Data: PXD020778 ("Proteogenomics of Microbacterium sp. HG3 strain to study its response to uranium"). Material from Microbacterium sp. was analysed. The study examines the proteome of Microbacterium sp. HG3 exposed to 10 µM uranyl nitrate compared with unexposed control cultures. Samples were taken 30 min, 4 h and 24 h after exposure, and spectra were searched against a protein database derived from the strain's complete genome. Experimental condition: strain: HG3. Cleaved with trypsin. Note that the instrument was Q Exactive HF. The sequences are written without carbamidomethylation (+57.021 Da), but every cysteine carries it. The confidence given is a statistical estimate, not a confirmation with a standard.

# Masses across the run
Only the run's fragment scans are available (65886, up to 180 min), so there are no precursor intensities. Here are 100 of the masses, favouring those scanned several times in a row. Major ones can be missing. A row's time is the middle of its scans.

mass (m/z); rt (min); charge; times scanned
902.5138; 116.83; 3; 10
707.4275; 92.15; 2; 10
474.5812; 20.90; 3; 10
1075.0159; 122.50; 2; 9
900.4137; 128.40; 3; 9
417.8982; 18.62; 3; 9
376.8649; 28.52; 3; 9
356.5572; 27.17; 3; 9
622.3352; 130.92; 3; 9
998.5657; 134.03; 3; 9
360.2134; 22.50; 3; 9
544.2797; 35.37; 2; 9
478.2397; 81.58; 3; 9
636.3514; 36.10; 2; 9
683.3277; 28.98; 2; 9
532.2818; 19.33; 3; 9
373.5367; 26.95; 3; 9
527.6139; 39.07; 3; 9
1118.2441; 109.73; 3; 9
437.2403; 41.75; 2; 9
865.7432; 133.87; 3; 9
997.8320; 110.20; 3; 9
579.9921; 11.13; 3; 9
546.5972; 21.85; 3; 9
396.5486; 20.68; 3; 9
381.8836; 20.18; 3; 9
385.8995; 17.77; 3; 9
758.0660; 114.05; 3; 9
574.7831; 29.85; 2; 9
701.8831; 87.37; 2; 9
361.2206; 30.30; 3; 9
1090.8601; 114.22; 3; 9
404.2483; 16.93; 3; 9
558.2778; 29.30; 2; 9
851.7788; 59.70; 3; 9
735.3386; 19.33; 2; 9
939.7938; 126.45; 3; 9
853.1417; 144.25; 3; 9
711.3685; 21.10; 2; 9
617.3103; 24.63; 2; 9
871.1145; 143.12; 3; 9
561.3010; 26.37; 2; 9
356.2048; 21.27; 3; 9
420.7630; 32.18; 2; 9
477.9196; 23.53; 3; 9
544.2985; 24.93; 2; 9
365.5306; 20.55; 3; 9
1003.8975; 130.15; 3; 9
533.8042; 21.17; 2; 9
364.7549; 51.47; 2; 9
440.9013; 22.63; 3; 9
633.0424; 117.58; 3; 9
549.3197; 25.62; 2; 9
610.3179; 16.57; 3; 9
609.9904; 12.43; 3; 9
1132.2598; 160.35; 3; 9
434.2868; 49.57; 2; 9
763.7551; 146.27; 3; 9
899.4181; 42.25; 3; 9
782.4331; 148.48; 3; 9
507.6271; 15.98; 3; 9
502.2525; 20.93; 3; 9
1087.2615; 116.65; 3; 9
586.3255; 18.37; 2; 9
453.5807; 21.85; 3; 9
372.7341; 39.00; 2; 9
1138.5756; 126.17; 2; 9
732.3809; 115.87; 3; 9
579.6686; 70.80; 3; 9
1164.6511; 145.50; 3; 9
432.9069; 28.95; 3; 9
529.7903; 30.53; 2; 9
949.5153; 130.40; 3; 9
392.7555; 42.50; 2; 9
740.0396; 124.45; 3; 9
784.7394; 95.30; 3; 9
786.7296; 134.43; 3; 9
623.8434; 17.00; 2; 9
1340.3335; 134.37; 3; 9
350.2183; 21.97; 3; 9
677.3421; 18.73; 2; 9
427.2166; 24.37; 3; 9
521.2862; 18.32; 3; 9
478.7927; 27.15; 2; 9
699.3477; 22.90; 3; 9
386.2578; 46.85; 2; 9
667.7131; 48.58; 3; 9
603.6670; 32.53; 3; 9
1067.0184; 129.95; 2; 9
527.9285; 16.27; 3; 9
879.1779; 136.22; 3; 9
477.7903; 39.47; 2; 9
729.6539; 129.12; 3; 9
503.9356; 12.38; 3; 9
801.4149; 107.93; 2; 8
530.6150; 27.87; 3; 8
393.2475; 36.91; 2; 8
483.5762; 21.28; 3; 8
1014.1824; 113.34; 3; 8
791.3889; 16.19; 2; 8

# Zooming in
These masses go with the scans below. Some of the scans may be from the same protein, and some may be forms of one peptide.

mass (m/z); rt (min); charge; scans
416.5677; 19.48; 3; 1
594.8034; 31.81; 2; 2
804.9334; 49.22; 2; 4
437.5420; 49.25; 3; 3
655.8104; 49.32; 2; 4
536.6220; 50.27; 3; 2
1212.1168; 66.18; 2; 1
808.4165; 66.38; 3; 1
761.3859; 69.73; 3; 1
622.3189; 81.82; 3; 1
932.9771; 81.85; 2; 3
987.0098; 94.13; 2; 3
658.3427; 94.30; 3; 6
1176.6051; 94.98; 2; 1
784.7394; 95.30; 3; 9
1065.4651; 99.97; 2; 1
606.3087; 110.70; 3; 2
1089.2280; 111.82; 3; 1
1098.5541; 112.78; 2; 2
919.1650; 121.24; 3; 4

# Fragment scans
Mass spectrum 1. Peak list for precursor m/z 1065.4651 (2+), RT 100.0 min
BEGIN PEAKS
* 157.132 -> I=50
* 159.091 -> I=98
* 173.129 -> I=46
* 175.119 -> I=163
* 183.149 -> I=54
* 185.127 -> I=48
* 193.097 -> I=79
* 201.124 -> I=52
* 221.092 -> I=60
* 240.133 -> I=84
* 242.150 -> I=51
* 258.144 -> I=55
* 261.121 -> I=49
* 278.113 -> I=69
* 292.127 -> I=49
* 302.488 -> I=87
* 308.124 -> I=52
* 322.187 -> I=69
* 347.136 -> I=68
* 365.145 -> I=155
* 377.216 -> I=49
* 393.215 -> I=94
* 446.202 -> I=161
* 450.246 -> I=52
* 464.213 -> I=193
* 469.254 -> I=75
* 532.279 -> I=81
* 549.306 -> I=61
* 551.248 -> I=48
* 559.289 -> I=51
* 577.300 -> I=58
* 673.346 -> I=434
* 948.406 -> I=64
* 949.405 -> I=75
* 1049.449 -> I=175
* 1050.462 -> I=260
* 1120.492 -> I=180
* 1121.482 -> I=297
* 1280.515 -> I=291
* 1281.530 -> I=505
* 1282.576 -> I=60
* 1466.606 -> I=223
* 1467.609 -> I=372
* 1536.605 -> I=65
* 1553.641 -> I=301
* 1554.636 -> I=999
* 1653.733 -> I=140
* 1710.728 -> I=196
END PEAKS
ID: LSGYGVSWCATCDGFFFR
Certainty: near certain, 99%
Peak annotations:
y1	175.119
y2	322.187
y3	469.254
y5	673.346
y7	948.406
y8	1049.449
y9	1120.492
y10	1280.515
y11	1466.606
y12	1553.641
b2	201.124
b3	258.144
b6	577.300
y12-NH3	1536.605
b3-H2O	240.133
b6-H2O	559.289
a2	173.129
a6	549.306
int(GYG)	278.113
int(SGY)	308.124
int(SGYG)	365.145
imm W	159.091
y7 iso1	949.405
y11 iso1	1467.609

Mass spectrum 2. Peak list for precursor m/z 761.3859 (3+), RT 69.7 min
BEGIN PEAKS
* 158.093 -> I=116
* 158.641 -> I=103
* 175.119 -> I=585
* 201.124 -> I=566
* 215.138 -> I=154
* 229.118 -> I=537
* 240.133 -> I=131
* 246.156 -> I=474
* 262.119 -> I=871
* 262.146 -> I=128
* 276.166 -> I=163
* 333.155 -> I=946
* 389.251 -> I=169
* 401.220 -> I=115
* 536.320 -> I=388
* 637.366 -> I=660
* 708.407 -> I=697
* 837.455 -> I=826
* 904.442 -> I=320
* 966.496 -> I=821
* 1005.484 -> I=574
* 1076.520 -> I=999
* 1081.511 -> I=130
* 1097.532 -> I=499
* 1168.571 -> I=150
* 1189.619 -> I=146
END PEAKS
ID: EKTIAVVGGGDSAMEEATFLTR
Certainty: very likely, 90%
Peak annotations:
y1	175.119
y2	276.166
y3	389.251
y4	536.320
y5	637.366
y6	708.407
y7	837.455
y8	966.496
y9	1097.532
y10	1168.571
y1-NH3	158.093
b2-H2O	240.133
int(TI)	215.138

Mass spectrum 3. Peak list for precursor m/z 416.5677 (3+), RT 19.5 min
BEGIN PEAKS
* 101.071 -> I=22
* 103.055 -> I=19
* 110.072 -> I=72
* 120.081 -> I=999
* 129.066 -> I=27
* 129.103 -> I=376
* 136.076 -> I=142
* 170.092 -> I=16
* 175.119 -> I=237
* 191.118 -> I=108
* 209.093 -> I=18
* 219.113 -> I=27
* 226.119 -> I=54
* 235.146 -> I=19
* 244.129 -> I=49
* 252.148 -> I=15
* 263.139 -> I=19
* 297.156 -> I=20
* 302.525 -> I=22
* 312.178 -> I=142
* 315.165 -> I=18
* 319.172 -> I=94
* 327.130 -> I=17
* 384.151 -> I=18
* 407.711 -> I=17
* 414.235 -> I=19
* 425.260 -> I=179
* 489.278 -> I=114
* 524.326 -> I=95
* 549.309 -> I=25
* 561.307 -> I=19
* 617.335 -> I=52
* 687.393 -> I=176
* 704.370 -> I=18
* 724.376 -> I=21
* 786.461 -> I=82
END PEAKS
ID: FADKVYVIHR
Certainty: near certain, 99%
Peak annotations:
y1	175.119
y2	312.178
y3	425.260
y4	524.326
y5	687.393
y6	786.461
b2	219.113
b5	561.307
a2	191.118
int(VY-CO)	235.146
int(DK)	244.129
int(VY)	263.139
int(ADK)	315.165
int(ADKV)	414.235
imm H	110.072
imm F	120.081
imm Y	136.076

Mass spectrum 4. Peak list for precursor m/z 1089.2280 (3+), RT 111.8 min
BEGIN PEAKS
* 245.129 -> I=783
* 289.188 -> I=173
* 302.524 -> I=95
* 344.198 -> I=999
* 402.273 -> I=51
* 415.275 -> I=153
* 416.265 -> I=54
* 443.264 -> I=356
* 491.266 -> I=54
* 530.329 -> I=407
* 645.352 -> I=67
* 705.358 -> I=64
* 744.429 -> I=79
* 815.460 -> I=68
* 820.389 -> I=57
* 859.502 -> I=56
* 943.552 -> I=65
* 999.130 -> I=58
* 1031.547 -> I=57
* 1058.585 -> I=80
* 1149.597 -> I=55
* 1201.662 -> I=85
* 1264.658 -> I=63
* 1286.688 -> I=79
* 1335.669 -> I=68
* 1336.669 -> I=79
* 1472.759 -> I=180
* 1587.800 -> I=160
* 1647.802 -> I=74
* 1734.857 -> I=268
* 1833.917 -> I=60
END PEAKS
ID: AFANEKIEFVWNSEVAEVLGGDSVTGVQLR via the M+1 peak
Certainty: toss-up, 60%
Lower-ranked matches: something unlisted (toss-up, 40%)
Peak annotations:
y3	416.265
y8	859.502
y10	1031.547
y12	1201.662
b10	1149.597
b11	1335.669
b14-H2O	1647.802
b11 iso1	1336.669

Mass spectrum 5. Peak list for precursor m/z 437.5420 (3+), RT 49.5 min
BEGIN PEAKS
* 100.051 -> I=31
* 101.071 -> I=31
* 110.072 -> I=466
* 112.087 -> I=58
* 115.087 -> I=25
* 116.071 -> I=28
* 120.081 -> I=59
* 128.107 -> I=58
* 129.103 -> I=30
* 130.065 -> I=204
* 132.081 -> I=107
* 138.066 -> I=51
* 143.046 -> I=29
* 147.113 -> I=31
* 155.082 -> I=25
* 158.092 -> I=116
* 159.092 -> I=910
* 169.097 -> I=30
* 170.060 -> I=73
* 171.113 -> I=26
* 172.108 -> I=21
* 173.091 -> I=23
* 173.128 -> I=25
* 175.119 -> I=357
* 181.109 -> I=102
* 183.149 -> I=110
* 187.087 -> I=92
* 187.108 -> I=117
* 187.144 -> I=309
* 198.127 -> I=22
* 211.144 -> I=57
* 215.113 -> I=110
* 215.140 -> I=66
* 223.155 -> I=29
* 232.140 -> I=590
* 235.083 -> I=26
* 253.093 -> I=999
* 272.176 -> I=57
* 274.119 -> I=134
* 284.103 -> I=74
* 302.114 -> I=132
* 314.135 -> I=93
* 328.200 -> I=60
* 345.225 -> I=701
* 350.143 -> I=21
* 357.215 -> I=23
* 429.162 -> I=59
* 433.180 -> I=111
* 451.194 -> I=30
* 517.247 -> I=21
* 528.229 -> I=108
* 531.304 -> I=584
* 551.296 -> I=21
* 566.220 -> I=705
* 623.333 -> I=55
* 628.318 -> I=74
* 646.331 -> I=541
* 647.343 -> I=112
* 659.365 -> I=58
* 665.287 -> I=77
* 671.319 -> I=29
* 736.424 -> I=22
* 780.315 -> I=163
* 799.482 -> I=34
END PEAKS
ID: HDPTDVDWLGR
Certainty: near certain, 99%
Peak annotations:
y1	175.119
y2	232.140
y3	345.225
y4	531.304
y5	646.331
b2	253.093
b3	350.143
b4	451.194
b5	566.220
b6	665.287
b7	780.315
y1-NH3	158.092
y2-NH3	215.113
y3-NH3	328.200
y5-H2O	628.318
b2-H2O	235.083
b4-H2O	433.180
int(LG)	171.113
int(DW-CO)	274.119
int(DW)	302.114
int(DPT)	314.135
int(DPTD)	429.162
int(PTDVD)	528.229
imm H	110.072
imm R-NH3	112.087
imm W	159.092

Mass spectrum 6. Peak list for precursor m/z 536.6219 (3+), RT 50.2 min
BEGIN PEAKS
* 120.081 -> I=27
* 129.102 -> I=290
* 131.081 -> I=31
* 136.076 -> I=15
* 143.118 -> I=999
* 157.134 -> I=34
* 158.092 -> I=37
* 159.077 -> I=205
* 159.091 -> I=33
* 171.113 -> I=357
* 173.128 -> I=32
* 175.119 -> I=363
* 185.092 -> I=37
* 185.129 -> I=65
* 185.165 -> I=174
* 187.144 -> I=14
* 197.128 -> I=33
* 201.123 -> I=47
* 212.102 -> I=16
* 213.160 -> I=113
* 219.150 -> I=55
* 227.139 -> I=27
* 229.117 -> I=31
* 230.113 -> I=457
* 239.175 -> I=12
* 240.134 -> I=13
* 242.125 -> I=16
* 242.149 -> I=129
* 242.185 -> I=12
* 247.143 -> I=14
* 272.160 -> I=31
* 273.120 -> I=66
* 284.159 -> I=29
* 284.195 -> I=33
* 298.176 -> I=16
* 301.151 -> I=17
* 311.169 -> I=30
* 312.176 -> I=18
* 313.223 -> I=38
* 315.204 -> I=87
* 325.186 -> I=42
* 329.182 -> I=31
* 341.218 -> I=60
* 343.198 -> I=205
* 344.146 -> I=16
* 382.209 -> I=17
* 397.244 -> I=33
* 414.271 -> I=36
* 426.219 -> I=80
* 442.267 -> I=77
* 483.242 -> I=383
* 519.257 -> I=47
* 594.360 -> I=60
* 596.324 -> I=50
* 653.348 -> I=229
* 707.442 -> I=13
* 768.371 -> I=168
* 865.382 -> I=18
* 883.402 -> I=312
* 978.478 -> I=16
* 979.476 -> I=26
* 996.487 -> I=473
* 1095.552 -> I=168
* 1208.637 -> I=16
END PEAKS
ID: AVTGALVLDDGLGGGHR
Certainty: near certain, 99%
Peak annotations:
y1	175.119
y2	312.176
y4	426.219
y5	483.242
y5++	242.125
y6	596.324
y7	653.348
y8	768.371
y9	883.402
y10	996.487
y11	1095.552
y12	1208.637
b2	171.113
b3	272.160
b4	329.182
y1-NH3	158.092
y10-H2O	978.478
b4-H2O	311.169
b5-H2O	382.209
b7-H2O	594.360
b8-H2O	707.442
a2	143.118
int(TG-CO)	131.081
int(AL-CO)	157.134
int(TG)	159.077
int(VT-CO)	173.128
int(AL)	185.129
int(LV-CO)	185.165
int(VT)	201.123
int(TGA-H2O)	212.102
int(LV)	213.160
int(LD)	229.117
int(TGA)	230.113
int(GAL)	242.149
int(ALV)	284.195
int(GALV)	341.218
int(TGAL)	343.198
int(LDD)	344.146

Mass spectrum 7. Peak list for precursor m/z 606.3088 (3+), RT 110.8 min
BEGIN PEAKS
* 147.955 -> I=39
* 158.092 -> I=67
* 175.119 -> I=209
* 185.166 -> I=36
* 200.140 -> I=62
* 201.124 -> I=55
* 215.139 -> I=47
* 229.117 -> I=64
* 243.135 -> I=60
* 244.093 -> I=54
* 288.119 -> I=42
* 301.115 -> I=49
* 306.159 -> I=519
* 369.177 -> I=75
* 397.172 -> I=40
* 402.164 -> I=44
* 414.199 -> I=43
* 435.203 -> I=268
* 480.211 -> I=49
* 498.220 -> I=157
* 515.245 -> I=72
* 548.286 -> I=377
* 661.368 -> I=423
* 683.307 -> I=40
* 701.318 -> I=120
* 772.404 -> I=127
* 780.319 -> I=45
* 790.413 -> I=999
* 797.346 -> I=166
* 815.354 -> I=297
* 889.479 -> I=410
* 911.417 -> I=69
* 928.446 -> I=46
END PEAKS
ID: QDGLTGENLVELLEMR
Certainty: near certain, 99%
Peak annotations:
y1	175.119
y2	306.159
y3	435.203
y4	548.286
y5	661.368
y6	790.413
y7	889.479
b2	244.093
b3	301.115
b4	414.199
b5	515.245
b7	701.318
b8	815.354
b9	928.446
y1-NH3	158.092
y6-H2O	772.404
b4-NH3	397.172
b5-NH3	498.220
b7-H2O	683.307
b8-H2O	797.346
b9-NH3	911.417
int(VE-CO)	201.124
int(LT)	215.139
int(VE)	229.117
int(EL)	243.135
int(TGE)	288.119
int(TGEN)	402.164

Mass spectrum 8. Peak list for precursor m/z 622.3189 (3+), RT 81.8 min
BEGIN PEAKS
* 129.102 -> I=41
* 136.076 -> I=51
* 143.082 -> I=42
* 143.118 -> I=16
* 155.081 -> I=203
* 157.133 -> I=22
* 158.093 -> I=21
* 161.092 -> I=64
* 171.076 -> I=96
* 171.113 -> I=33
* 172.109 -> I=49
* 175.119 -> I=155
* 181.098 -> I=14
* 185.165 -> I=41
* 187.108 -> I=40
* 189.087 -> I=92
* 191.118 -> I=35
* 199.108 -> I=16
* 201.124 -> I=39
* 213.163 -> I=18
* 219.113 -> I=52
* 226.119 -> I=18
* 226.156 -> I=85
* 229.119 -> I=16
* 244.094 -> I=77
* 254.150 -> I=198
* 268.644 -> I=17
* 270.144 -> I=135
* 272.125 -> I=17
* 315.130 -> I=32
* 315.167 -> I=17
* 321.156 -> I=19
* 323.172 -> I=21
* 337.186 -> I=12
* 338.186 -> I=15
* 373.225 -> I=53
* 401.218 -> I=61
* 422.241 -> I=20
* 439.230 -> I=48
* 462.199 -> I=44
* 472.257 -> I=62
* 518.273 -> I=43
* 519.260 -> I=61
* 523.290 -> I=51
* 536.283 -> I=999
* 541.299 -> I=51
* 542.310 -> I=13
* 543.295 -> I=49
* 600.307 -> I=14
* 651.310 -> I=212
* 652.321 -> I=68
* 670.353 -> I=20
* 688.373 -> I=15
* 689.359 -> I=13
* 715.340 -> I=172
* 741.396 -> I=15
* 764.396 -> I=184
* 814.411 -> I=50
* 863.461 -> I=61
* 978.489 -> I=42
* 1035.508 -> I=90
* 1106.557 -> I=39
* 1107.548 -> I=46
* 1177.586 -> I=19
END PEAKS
ID: TSVPGVFAAGDVIDPTYR
Certainty: near certain, 99%
Peak annotations:
y1	175.119
y2	338.186
y3	439.230
y4	536.283
y4++	268.644
y5	651.310
y6	764.396
y7	863.461
y8	978.489
y9	1035.508
y10	1106.557
y11	1177.586
b2	189.087
b6	541.299
b7	688.373
y1-NH3	158.093
y2-NH3	321.156
y4-H2O	518.273
y4-NH3	519.260
b2-H2O	171.076
b3-H2O	270.144
b6-H2O	523.290
b7-H2O	670.353
b8-H2O	741.396
a2	161.092
int(AA)	143.082
int(PG)	155.081
int(PT-CO)	171.113
int(PT-H2O)	181.098
int(SV)	187.108
int(FA-CO)	191.118
int(PT)	199.108
int(ID-CO)	201.124
int(FA)	219.113
int(ID)	229.119
int(AGD)	244.094
int(VPG)	254.150
int(GDV)	272.125
int(AAGD)	315.130
int(PGVF)	401.218
int(PGVFA)	472.257
int(PGVFAA)	543.295
imm Y	136.076

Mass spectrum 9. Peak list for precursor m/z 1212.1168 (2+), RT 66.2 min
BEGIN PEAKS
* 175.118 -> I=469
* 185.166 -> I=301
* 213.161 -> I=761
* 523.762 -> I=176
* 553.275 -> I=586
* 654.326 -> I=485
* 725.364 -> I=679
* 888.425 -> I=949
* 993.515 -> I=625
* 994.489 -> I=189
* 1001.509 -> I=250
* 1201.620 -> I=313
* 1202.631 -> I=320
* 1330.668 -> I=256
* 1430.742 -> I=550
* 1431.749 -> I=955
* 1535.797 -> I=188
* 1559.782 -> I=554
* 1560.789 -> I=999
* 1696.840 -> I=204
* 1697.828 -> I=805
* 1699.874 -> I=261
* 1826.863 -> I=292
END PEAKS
ID: VILGSGAEHETQSLIYATGSAYR
Certainty: near certain, 99%
Peak annotations:
y1	175.118
y5	553.275
y6	654.326
y7	725.364
y8	888.425
y9	1001.509
y11	1201.620
y13	1430.742
y14	1559.782
y15	1696.840
b2	213.161
b10	993.515
b15	1535.797
a2	185.166
y11 iso1	1202.631
y13 iso1	1431.749
y14 iso1	1560.789

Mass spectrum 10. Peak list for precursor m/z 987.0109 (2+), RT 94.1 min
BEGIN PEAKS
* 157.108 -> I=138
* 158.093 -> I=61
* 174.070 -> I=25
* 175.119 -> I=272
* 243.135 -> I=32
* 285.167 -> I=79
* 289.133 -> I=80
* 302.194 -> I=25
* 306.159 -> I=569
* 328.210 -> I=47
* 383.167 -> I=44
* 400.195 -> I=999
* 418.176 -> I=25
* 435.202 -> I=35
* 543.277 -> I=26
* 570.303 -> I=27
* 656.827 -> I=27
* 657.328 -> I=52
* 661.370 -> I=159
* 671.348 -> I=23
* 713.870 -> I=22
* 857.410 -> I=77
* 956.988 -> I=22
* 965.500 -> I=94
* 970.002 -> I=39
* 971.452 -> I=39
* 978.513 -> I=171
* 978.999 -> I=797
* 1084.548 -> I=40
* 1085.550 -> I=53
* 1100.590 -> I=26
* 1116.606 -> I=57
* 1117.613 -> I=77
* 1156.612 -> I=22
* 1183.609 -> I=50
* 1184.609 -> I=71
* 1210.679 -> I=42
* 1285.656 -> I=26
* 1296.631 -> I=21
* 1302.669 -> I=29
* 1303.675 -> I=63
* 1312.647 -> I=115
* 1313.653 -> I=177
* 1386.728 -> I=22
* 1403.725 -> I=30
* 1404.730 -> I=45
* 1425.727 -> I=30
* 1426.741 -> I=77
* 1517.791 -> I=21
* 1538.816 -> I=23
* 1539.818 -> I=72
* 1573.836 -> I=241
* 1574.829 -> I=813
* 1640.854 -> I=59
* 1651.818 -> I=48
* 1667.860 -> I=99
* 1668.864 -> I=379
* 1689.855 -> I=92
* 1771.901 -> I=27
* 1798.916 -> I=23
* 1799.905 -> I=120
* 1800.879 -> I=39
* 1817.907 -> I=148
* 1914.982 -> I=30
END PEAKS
Compared with scan 7, the neutral mass is about 156.10 Da heavier. The peaks in common include scan 7's y1, y2, y3 and y5. Shifted by that mass: that scan's b2 to 400.195 (b3 here), b4 to 570.303 (b5 here), b5 to 671.348 (b6 here), b7 to 857.410 (b8 here), b8 to 971.452 (b9 here).
ID: RQDGLTGENLVELLEMR
Certainty: near certain, 99%
Peak annotations:
y1	175.119
y2	306.159
y3	435.202
y5	661.370
y9	1116.606
y11	1302.669
y12	1403.725
y14	1573.836
b2	285.167
b3	400.195
b5	570.303
b6	671.348
b8	857.410
b9	971.452
b10	1084.548
b11	1183.609
b12	1312.647
b12++	656.827
b13	1425.727
b14	1538.816
b15	1667.860
b16	1798.916
y1-H2O	157.108
y1-NH3	158.093
y2-NH3	289.133
y3-NH3	418.176
y11-NH3	1285.656
y16-NH3	1799.905
b3-NH3	383.167
int(EL)	243.135
b10 iso1	1085.550
y9 iso1	1117.613
b11 iso1	1184.609
b12 iso1	1313.653
y12 iso1	1404.730

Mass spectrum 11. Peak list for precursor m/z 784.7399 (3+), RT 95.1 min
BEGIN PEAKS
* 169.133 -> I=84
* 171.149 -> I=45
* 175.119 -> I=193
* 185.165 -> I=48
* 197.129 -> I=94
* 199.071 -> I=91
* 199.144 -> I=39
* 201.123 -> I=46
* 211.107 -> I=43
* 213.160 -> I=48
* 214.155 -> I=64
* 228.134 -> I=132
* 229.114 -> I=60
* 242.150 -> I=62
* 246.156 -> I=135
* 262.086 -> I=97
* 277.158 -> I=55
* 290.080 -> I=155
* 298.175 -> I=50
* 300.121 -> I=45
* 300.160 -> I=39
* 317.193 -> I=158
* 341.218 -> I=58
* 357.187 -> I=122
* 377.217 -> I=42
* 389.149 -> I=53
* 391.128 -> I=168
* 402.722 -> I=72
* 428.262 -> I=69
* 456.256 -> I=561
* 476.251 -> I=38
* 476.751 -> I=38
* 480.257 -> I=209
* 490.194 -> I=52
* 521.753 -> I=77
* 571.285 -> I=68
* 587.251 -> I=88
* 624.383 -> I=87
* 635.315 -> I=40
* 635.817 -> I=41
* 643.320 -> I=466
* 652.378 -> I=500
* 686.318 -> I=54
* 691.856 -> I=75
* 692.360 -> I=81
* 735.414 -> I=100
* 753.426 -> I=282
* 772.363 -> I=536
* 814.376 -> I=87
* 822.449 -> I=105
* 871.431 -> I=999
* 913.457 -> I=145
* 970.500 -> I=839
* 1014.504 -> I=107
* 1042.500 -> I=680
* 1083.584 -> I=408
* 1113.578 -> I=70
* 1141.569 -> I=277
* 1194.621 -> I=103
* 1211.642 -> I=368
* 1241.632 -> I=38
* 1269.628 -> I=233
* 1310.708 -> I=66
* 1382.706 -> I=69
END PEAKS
ID: RAEVPVTCEVQLVVEYYAAR
Certainty: near certain, 99%
Peak annotations:
y1	175.119
y2	246.156
y3	317.193
y4	480.257
y5	643.320
y6	772.363
y7	871.431
y8	970.500
y9	1083.584
y10	1211.642
y11	1310.708
b3	357.187
b4	456.256
b5++	277.158
b6	652.378
b7	753.426
b7++	377.217
b8	913.457
b9	1042.500
b9++	521.753
b10	1141.569
b10++	571.285
b11	1269.628
b11++	635.315
b12	1382.706
b12++	691.856
y8-H2O++	476.751
y10-NH3	1194.621
b7-H2O	735.414
a4	428.262
a6	624.383
a9	1014.504
a10	1113.578
a11	1241.632
int(VP-CO)	169.133
int(VV-CO)	171.149
int(LV-CO)	185.165
int(VP)	197.129
int(VV)	199.144
int(VT)	201.123
int(LV)	213.160
int(QL-CO)	214.155
int(VQ)	228.134
int(QL)	242.150
int(TC)	262.086
int(CE)	290.080
int(PVT)	298.175
int(VQL)	341.218
int(CEV)	389.149
int(TCE)	391.128
int(VTCE)	490.194
int(PVTCE)	587.251
int(PVTCEV)	686.318
b11++ iso1	635.817
b12++ iso1	692.360

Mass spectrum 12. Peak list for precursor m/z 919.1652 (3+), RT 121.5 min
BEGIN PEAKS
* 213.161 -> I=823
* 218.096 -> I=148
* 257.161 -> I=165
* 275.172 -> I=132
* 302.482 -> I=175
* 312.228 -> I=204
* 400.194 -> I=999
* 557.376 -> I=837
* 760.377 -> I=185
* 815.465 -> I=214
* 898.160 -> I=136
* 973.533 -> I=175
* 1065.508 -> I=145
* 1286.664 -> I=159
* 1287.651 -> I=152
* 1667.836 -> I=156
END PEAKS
ID: RQDGLTGENLVELLEM[Oxidation]RLDALVVR
Certainty: toss-up, 60%
Lower-ranked matches: something unlisted (toss-up, 40%)
Peak annotations:
y5	557.376
b3	400.194
b15	1667.836
y2-NH3	257.161
int(LV)	213.161
int(LVV)	312.228

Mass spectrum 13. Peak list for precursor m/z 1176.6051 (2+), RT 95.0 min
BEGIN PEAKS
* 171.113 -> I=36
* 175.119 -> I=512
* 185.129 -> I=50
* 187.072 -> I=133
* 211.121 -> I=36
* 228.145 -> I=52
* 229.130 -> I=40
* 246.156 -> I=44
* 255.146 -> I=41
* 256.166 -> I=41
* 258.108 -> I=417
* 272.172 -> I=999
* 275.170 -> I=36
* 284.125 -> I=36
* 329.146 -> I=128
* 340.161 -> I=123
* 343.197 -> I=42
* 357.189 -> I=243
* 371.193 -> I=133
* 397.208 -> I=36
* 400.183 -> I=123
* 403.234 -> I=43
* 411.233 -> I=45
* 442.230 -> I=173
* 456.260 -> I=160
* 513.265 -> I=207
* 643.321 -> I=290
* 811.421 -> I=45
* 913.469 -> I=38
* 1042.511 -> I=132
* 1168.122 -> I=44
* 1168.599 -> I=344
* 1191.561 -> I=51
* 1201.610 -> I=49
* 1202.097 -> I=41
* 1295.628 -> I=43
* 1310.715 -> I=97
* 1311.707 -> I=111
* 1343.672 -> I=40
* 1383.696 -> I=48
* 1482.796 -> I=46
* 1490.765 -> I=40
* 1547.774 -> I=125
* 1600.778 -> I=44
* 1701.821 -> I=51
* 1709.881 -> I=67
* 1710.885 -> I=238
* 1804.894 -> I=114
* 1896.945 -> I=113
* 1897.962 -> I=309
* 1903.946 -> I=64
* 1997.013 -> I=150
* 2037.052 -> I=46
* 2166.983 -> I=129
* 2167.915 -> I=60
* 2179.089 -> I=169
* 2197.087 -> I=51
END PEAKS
Same neutral mass as scan 11, in a different charge state and at about the same time. Shared peaks include scan 11's b3, b4, b8, b9, y1, y2, y5 and y11.
ID: RAEVPVTCEVQLVVEYYAAR
Certainty: very likely, 90%
Peak annotations:
y1	175.119
y2	246.156
y5	643.321
y11	1310.715
y16	1896.945
b2	228.145
b3	357.189
b4	456.260
b8	913.469
b9	1042.511
b15	1709.881
y2-NH3	229.130
y19-NH3	2179.089
b2-NH3	211.121
b3-NH3	340.161
int(AEVP)	397.208
y11 iso1	1311.707
Likely co-fragmented peptide: DAAIAALNAEGMPSWQVGTVGFGPRPAGEFEQGAK/3 at m/z 1177.24, with b2 187.072, b3 258.108, y3 275.170, b4 371.193, y4 403.234, b5 442.230, b6 513.265, y13 1343.672, y18 1804.894

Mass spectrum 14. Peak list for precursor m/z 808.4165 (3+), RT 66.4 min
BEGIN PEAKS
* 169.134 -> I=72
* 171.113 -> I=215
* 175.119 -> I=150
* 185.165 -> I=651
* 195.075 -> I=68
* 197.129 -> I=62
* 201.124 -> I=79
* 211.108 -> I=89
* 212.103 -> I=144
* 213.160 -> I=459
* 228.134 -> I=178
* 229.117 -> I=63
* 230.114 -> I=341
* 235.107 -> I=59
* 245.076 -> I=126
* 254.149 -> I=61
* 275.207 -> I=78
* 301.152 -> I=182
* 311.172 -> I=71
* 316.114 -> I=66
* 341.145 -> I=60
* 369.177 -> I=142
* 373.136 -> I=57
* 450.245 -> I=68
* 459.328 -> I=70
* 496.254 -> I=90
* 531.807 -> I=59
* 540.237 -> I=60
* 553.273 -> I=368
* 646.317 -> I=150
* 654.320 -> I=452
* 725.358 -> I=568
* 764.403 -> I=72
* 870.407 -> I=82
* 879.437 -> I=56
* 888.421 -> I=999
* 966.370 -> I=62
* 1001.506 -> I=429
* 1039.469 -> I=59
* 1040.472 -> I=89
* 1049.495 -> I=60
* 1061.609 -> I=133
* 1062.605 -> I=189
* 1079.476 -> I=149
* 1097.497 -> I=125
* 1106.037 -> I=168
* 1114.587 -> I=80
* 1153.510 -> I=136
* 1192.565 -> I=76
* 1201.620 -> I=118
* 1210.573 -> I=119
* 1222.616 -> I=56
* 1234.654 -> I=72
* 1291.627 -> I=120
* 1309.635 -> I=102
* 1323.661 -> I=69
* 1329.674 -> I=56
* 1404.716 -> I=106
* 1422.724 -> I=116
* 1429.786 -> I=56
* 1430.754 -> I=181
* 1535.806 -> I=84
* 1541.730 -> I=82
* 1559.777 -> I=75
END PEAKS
Same neutral mass as scan 9, in a different charge state and at about the same time. Recurring here: that scan's y1, y5, y6, y7, y8, y9, y11 and y14.
ID: VILGSGAEHETQSLIYATGSAYR
Certainty: very likely, 90%
Peak annotations:
y1	175.119
y4	496.254
y5	553.273
y6	654.320
y7	725.358
y8	888.421
y9	1001.506
y10	1114.587
y11	1201.620
y12	1329.674
y14	1559.777
y20++	1049.495
y21++	1106.037
b2	213.160
b12	1222.616
b13	1309.635
b14	1422.724
b15	1535.806
y8-H2O	870.407
b13-H2O	1291.627
b13-H2O++	646.317
b14-H2O	1404.716
a2	185.165
int(LG)	171.113
int(SL)	201.124
int(TQ-H2O)	212.103
int(TQ)	230.114
int(YA)	235.107

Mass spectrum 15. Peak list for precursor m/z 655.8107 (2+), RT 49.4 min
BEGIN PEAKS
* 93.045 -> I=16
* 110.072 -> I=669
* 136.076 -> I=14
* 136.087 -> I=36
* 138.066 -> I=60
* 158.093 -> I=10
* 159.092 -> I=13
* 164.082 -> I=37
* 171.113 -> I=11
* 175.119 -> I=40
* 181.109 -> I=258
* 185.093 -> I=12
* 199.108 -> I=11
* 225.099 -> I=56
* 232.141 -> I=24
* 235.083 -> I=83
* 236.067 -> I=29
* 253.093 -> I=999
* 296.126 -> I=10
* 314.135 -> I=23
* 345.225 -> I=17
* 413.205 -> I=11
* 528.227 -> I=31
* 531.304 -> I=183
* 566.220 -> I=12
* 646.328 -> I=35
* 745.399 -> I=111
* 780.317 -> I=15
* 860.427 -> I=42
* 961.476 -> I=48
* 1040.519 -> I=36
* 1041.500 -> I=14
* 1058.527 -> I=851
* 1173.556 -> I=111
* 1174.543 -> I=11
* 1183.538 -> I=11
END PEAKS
The same neutral mass as scan 5, in a different charge state and at about the same time. The peaks in common include that scan's b2, b5, b7, y1, y2, y3, y4 and y5.
ID: HDPTDVDWLGR
Certainty: near certain, 99%
Peak annotations:
y1	175.119
y2	232.141
y3	345.225
y4	531.304
y5	646.328
y6	745.399
y7	860.427
y8	961.476
y9	1058.527
y10	1173.556
b2	253.093
b5	566.220
b7	780.317
y1-NH3	158.093
y9-H2O	1040.519
y9-NH3	1041.500
b2-H2O	235.083
a2	225.099
int(LG)	171.113
int(PT)	199.108
int(DPT-H2O)	296.126
int(DPT)	314.135
int(PTDV)	413.205
int(PTDVD)	528.227
imm H	110.072
imm W	159.092

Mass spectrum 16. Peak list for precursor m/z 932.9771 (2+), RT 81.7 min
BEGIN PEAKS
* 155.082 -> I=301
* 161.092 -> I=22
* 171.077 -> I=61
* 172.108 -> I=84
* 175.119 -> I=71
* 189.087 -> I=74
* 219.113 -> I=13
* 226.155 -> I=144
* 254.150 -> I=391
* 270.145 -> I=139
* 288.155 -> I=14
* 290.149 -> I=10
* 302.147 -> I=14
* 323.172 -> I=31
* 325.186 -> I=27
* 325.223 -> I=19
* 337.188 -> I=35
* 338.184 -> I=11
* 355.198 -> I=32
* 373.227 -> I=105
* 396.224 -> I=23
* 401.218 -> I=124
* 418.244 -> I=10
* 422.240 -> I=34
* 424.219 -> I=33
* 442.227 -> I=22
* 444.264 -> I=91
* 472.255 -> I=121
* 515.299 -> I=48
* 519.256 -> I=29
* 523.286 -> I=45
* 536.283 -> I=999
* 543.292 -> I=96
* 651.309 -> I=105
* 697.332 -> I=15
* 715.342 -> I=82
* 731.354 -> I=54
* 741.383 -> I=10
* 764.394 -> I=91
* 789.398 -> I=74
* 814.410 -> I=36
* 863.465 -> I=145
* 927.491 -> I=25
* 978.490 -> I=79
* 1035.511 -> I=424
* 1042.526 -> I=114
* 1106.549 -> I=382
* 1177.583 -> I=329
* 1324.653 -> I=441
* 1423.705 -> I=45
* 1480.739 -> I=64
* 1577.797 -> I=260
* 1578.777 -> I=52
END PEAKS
The same neutral mass as scan 8, at another charge and at about the same time. The peaks in common include that scan's y4, y5, y6, y7, y8, y9, y10 and y11.
ID: TSVPGVFAAGDVIDPTYR
Certainty: near certain, 99%
Peak annotations:
y1	175.119
y2	338.184
y4	536.283
y5	651.309
y6	764.394
y7	863.465
y8	978.490
y9	1035.511
y10	1106.549
y11	1177.583
y12	1324.653
y14	1480.739
y15	1577.797
y15++	789.398
b2	189.087
b3	288.155
b5	442.227
y4-NH3	519.256
b2-H2O	171.077
b3-H2O	270.145
b5-H2O	424.219
b6-H2O	523.286
a2	161.092
int(PG)	155.082
int(FA)	219.113
int(VPG)	254.150
int(FAA)	290.149
int(PGVF)	401.218
int(PGVFA)	472.255
int(PGVFAA)	543.292

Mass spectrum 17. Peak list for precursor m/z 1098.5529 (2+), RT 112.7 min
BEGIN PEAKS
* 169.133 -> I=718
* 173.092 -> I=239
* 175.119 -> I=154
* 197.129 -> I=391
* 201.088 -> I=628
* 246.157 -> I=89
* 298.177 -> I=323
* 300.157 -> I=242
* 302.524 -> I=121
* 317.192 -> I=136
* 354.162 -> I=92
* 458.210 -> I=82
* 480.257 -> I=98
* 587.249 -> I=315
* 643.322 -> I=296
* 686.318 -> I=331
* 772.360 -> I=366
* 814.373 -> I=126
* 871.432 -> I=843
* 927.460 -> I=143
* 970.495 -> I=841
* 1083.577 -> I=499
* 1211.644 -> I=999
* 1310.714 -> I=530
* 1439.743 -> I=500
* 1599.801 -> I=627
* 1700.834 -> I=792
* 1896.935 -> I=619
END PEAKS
Against scan 13, the neutral mass is about 156.10 Da lighter. Recurring here: that scan's y1, y2, y5, y11 and y16. Shifted by that mass: that scan's b3 to 201.088 (b2 here), b4 to 300.157 (b3 here).
ID: AEVPVTCEVQLVVEYYAAR
Certainty: near certain, 99%
Peak annotations:
y1	175.119
y2	246.157
y3	317.192
y4	480.257
y5	643.322
y6	772.360
y7	871.432
y8	970.495
y9	1083.577
y10	1211.644
y11	1310.714
y12	1439.743
y13	1599.801
y14	1700.834
y16	1896.935
b2	201.088
b3	300.157
a2	173.092
int(VP-CO)	169.133
int(VP)	197.129
int(PVT)	298.177
int(PVTC)	458.210
int(PVTCE)	587.249
int(PVTCEV)	686.318

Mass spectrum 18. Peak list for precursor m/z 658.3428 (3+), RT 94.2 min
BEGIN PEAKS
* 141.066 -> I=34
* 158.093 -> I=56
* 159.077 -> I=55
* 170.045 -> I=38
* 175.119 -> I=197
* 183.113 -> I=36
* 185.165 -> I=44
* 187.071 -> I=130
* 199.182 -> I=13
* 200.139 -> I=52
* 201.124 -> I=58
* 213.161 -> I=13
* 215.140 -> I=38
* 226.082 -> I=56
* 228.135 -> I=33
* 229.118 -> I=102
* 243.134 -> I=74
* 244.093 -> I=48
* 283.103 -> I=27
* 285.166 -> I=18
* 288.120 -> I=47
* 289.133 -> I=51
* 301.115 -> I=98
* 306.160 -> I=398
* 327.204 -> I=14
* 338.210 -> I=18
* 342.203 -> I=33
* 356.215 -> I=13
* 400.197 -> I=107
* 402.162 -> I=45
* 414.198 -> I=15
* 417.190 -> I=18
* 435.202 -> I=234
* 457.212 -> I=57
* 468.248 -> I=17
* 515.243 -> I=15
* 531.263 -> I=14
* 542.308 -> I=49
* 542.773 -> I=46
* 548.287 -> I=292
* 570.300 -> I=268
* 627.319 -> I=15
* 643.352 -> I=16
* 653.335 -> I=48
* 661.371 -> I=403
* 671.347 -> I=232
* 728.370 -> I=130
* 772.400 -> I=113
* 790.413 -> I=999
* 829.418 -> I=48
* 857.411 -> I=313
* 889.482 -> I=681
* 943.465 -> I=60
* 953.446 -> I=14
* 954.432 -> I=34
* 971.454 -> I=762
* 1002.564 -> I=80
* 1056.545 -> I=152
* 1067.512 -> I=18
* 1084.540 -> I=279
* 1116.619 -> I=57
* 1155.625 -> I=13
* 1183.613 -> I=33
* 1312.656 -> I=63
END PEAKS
Same neutral mass as scan 10, at another charge and at about the same time. Shared peaks include scan 10's b10, b11, b12, y1, y2, y3, y5 and y9.
ID: RQDGLTGENLVELLEMR
Certainty: near certain, 99%
Peak annotations:
y1	175.119
y2	306.160
y3	435.202
y4	548.287
y5	661.371
y6	790.413
y7	889.482
y8	1002.564
y9	1116.619
b2	285.166
b3	400.197
b4	457.212
b5	570.300
b6	671.347
b7	728.370
b8	857.411
b9	971.454
b10	1084.540
b10++	542.773
b11	1183.613
b12	1312.656
y1-NH3	158.093
y2-NH3	289.133
y3-H2O	417.190
y4-NH3	531.263
y6-H2O	772.400
b6-H2O	653.335
b9-H2O	953.446
b9-NH3	954.432
b10-NH3	1067.512
a5	542.308
a6	643.352
a8	829.418
a9	943.465
a10	1056.545
int(TG-H2O)	141.066
int(TG)	159.077
int(LV-CO)	185.165
int(GE)	187.071
int(NL-CO)	200.139
int(VE-CO)	201.124
int(LV)	213.161
int(LT)	215.140
int(NL)	228.135
int(VE)	229.118
int(EL)	243.134
int(QD)	244.093
int(TGE)	288.120
int(QDG)	301.115
int(NLV)	327.204
int(LVE)	342.203
int(TGEN)	402.162
int(QDGL)	414.198

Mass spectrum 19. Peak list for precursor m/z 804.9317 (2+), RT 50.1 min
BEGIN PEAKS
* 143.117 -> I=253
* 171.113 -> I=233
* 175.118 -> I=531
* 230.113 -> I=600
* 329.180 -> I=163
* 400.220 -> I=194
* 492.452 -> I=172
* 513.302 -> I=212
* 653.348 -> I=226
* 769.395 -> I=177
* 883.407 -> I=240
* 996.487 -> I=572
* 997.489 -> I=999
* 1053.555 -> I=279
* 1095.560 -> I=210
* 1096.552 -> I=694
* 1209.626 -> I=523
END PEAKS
ID: AVTGALVLDDGLGGGHR via the M+1 peak
Certainty: near certain, 99%
Peak annotations:
y1	175.118
y7	653.348
y9	883.407
y10	996.487
y11	1095.560
b2	171.113
b4	329.180
b5	400.220
b6	513.302
a2	143.117
int(TGA)	230.113
y10 iso1	997.489

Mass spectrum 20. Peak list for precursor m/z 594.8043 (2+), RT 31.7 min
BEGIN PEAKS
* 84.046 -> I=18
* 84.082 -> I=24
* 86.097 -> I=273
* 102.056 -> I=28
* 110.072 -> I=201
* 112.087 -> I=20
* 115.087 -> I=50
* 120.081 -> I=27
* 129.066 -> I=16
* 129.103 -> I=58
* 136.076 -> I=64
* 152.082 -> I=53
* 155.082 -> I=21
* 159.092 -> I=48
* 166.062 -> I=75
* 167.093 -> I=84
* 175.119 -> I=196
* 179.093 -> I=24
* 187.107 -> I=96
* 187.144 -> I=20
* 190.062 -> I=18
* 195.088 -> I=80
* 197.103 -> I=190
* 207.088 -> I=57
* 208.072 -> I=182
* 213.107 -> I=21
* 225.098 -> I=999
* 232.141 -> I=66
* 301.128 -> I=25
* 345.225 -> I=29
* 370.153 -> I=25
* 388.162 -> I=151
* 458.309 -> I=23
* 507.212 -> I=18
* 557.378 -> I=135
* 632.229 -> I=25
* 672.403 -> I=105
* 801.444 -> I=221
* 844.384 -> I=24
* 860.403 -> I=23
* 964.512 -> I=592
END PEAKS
ID: SHYEDVLIGR
Certainty: near certain, 99%
Peak annotations:
y1	175.119
y2	232.141
y3	345.225
y4	458.309
y5	557.378
y6	672.403
y7	801.444
y8	964.512
b2	225.098
b3	388.162
b5	632.229
b7	844.384
b2-H2O	207.088
b3-H2O	370.153
a2	197.103
int(HY)	301.128
int(YEDV)	507.212
imm E-H2O	84.046
imm L/I	86.097
imm E	102.056
imm H	110.072
imm R-NH3	112.087
imm Y	136.076

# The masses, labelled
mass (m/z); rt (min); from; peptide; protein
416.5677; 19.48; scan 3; FADKVYVIHR; trxB
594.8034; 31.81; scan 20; SHYEDVLIGR; Polyphosphate kinase 2 family protein (A0ACD4B4C7)
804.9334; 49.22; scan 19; AVTGALVLDDGLGGGHR via the M+1 peak; -
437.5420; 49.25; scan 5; HDPTDVDWLGR; -
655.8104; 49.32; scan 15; HDPTDVDWLGR; -
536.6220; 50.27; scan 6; AVTGALVLDDGLGGGHR; -
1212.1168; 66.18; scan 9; VILGSGAEHETQSLIYATGSAYR; trxB
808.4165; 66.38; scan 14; VILGSGAEHETQSLIYATGSAYR; trxB
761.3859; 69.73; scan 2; EKTIAVVGGGDSAMEEATFLTR; trxB
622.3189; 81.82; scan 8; TSVPGVFAAGDVIDPTYR; trxB
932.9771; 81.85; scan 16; TSVPGVFAAGDVIDPTYR; trxB
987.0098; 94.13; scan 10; RQDGLTGENLVELLEMR; rpsD
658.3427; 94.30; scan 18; RQDGLTGENLVELLEMR; rpsD
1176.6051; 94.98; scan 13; RAEVPVTCEVQLVVEYYAAR; rpsD
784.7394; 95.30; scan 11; RAEVPVTCEVQLVVEYYAAR; rpsD
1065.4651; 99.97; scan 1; LSGYGVSWCATCDGFFFR; trxB
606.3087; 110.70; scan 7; QDGLTGENLVELLEMR; rpsD
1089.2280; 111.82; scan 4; AFANEKIEFVWNSEVAEVLGGDSVTGVQLR via the M+1 peak (uncertain); trxB, if the peptide is right
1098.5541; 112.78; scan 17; AEVPVTCEVQLVVEYYAAR; rpsD
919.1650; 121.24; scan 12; RQDGLTGENLVELLEM[Oxidation]RLDALVVR (uncertain); rpsD, if the peptide is right

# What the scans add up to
- Scans 1, 2, 3, 8, 9, 14 and 16: 5 peptides of Thioredoxin reductase (trxB, A0AAD3X076, Microbacterium maritypicum). These scans cover residues 93-115, 125-174 and 266-283 of its 326 residues. Scan 4 may belong here too.
- Scans 7, 10, 11, 13, 17 and 18: 4 peptides of 30S ribosomal protein S4 (rpsD, A0ACD4BAF8, Microbacterium maritypicum). These scans cover residues 80-96 and 190-209 of its 209 residues. Scan 12 may belong here too.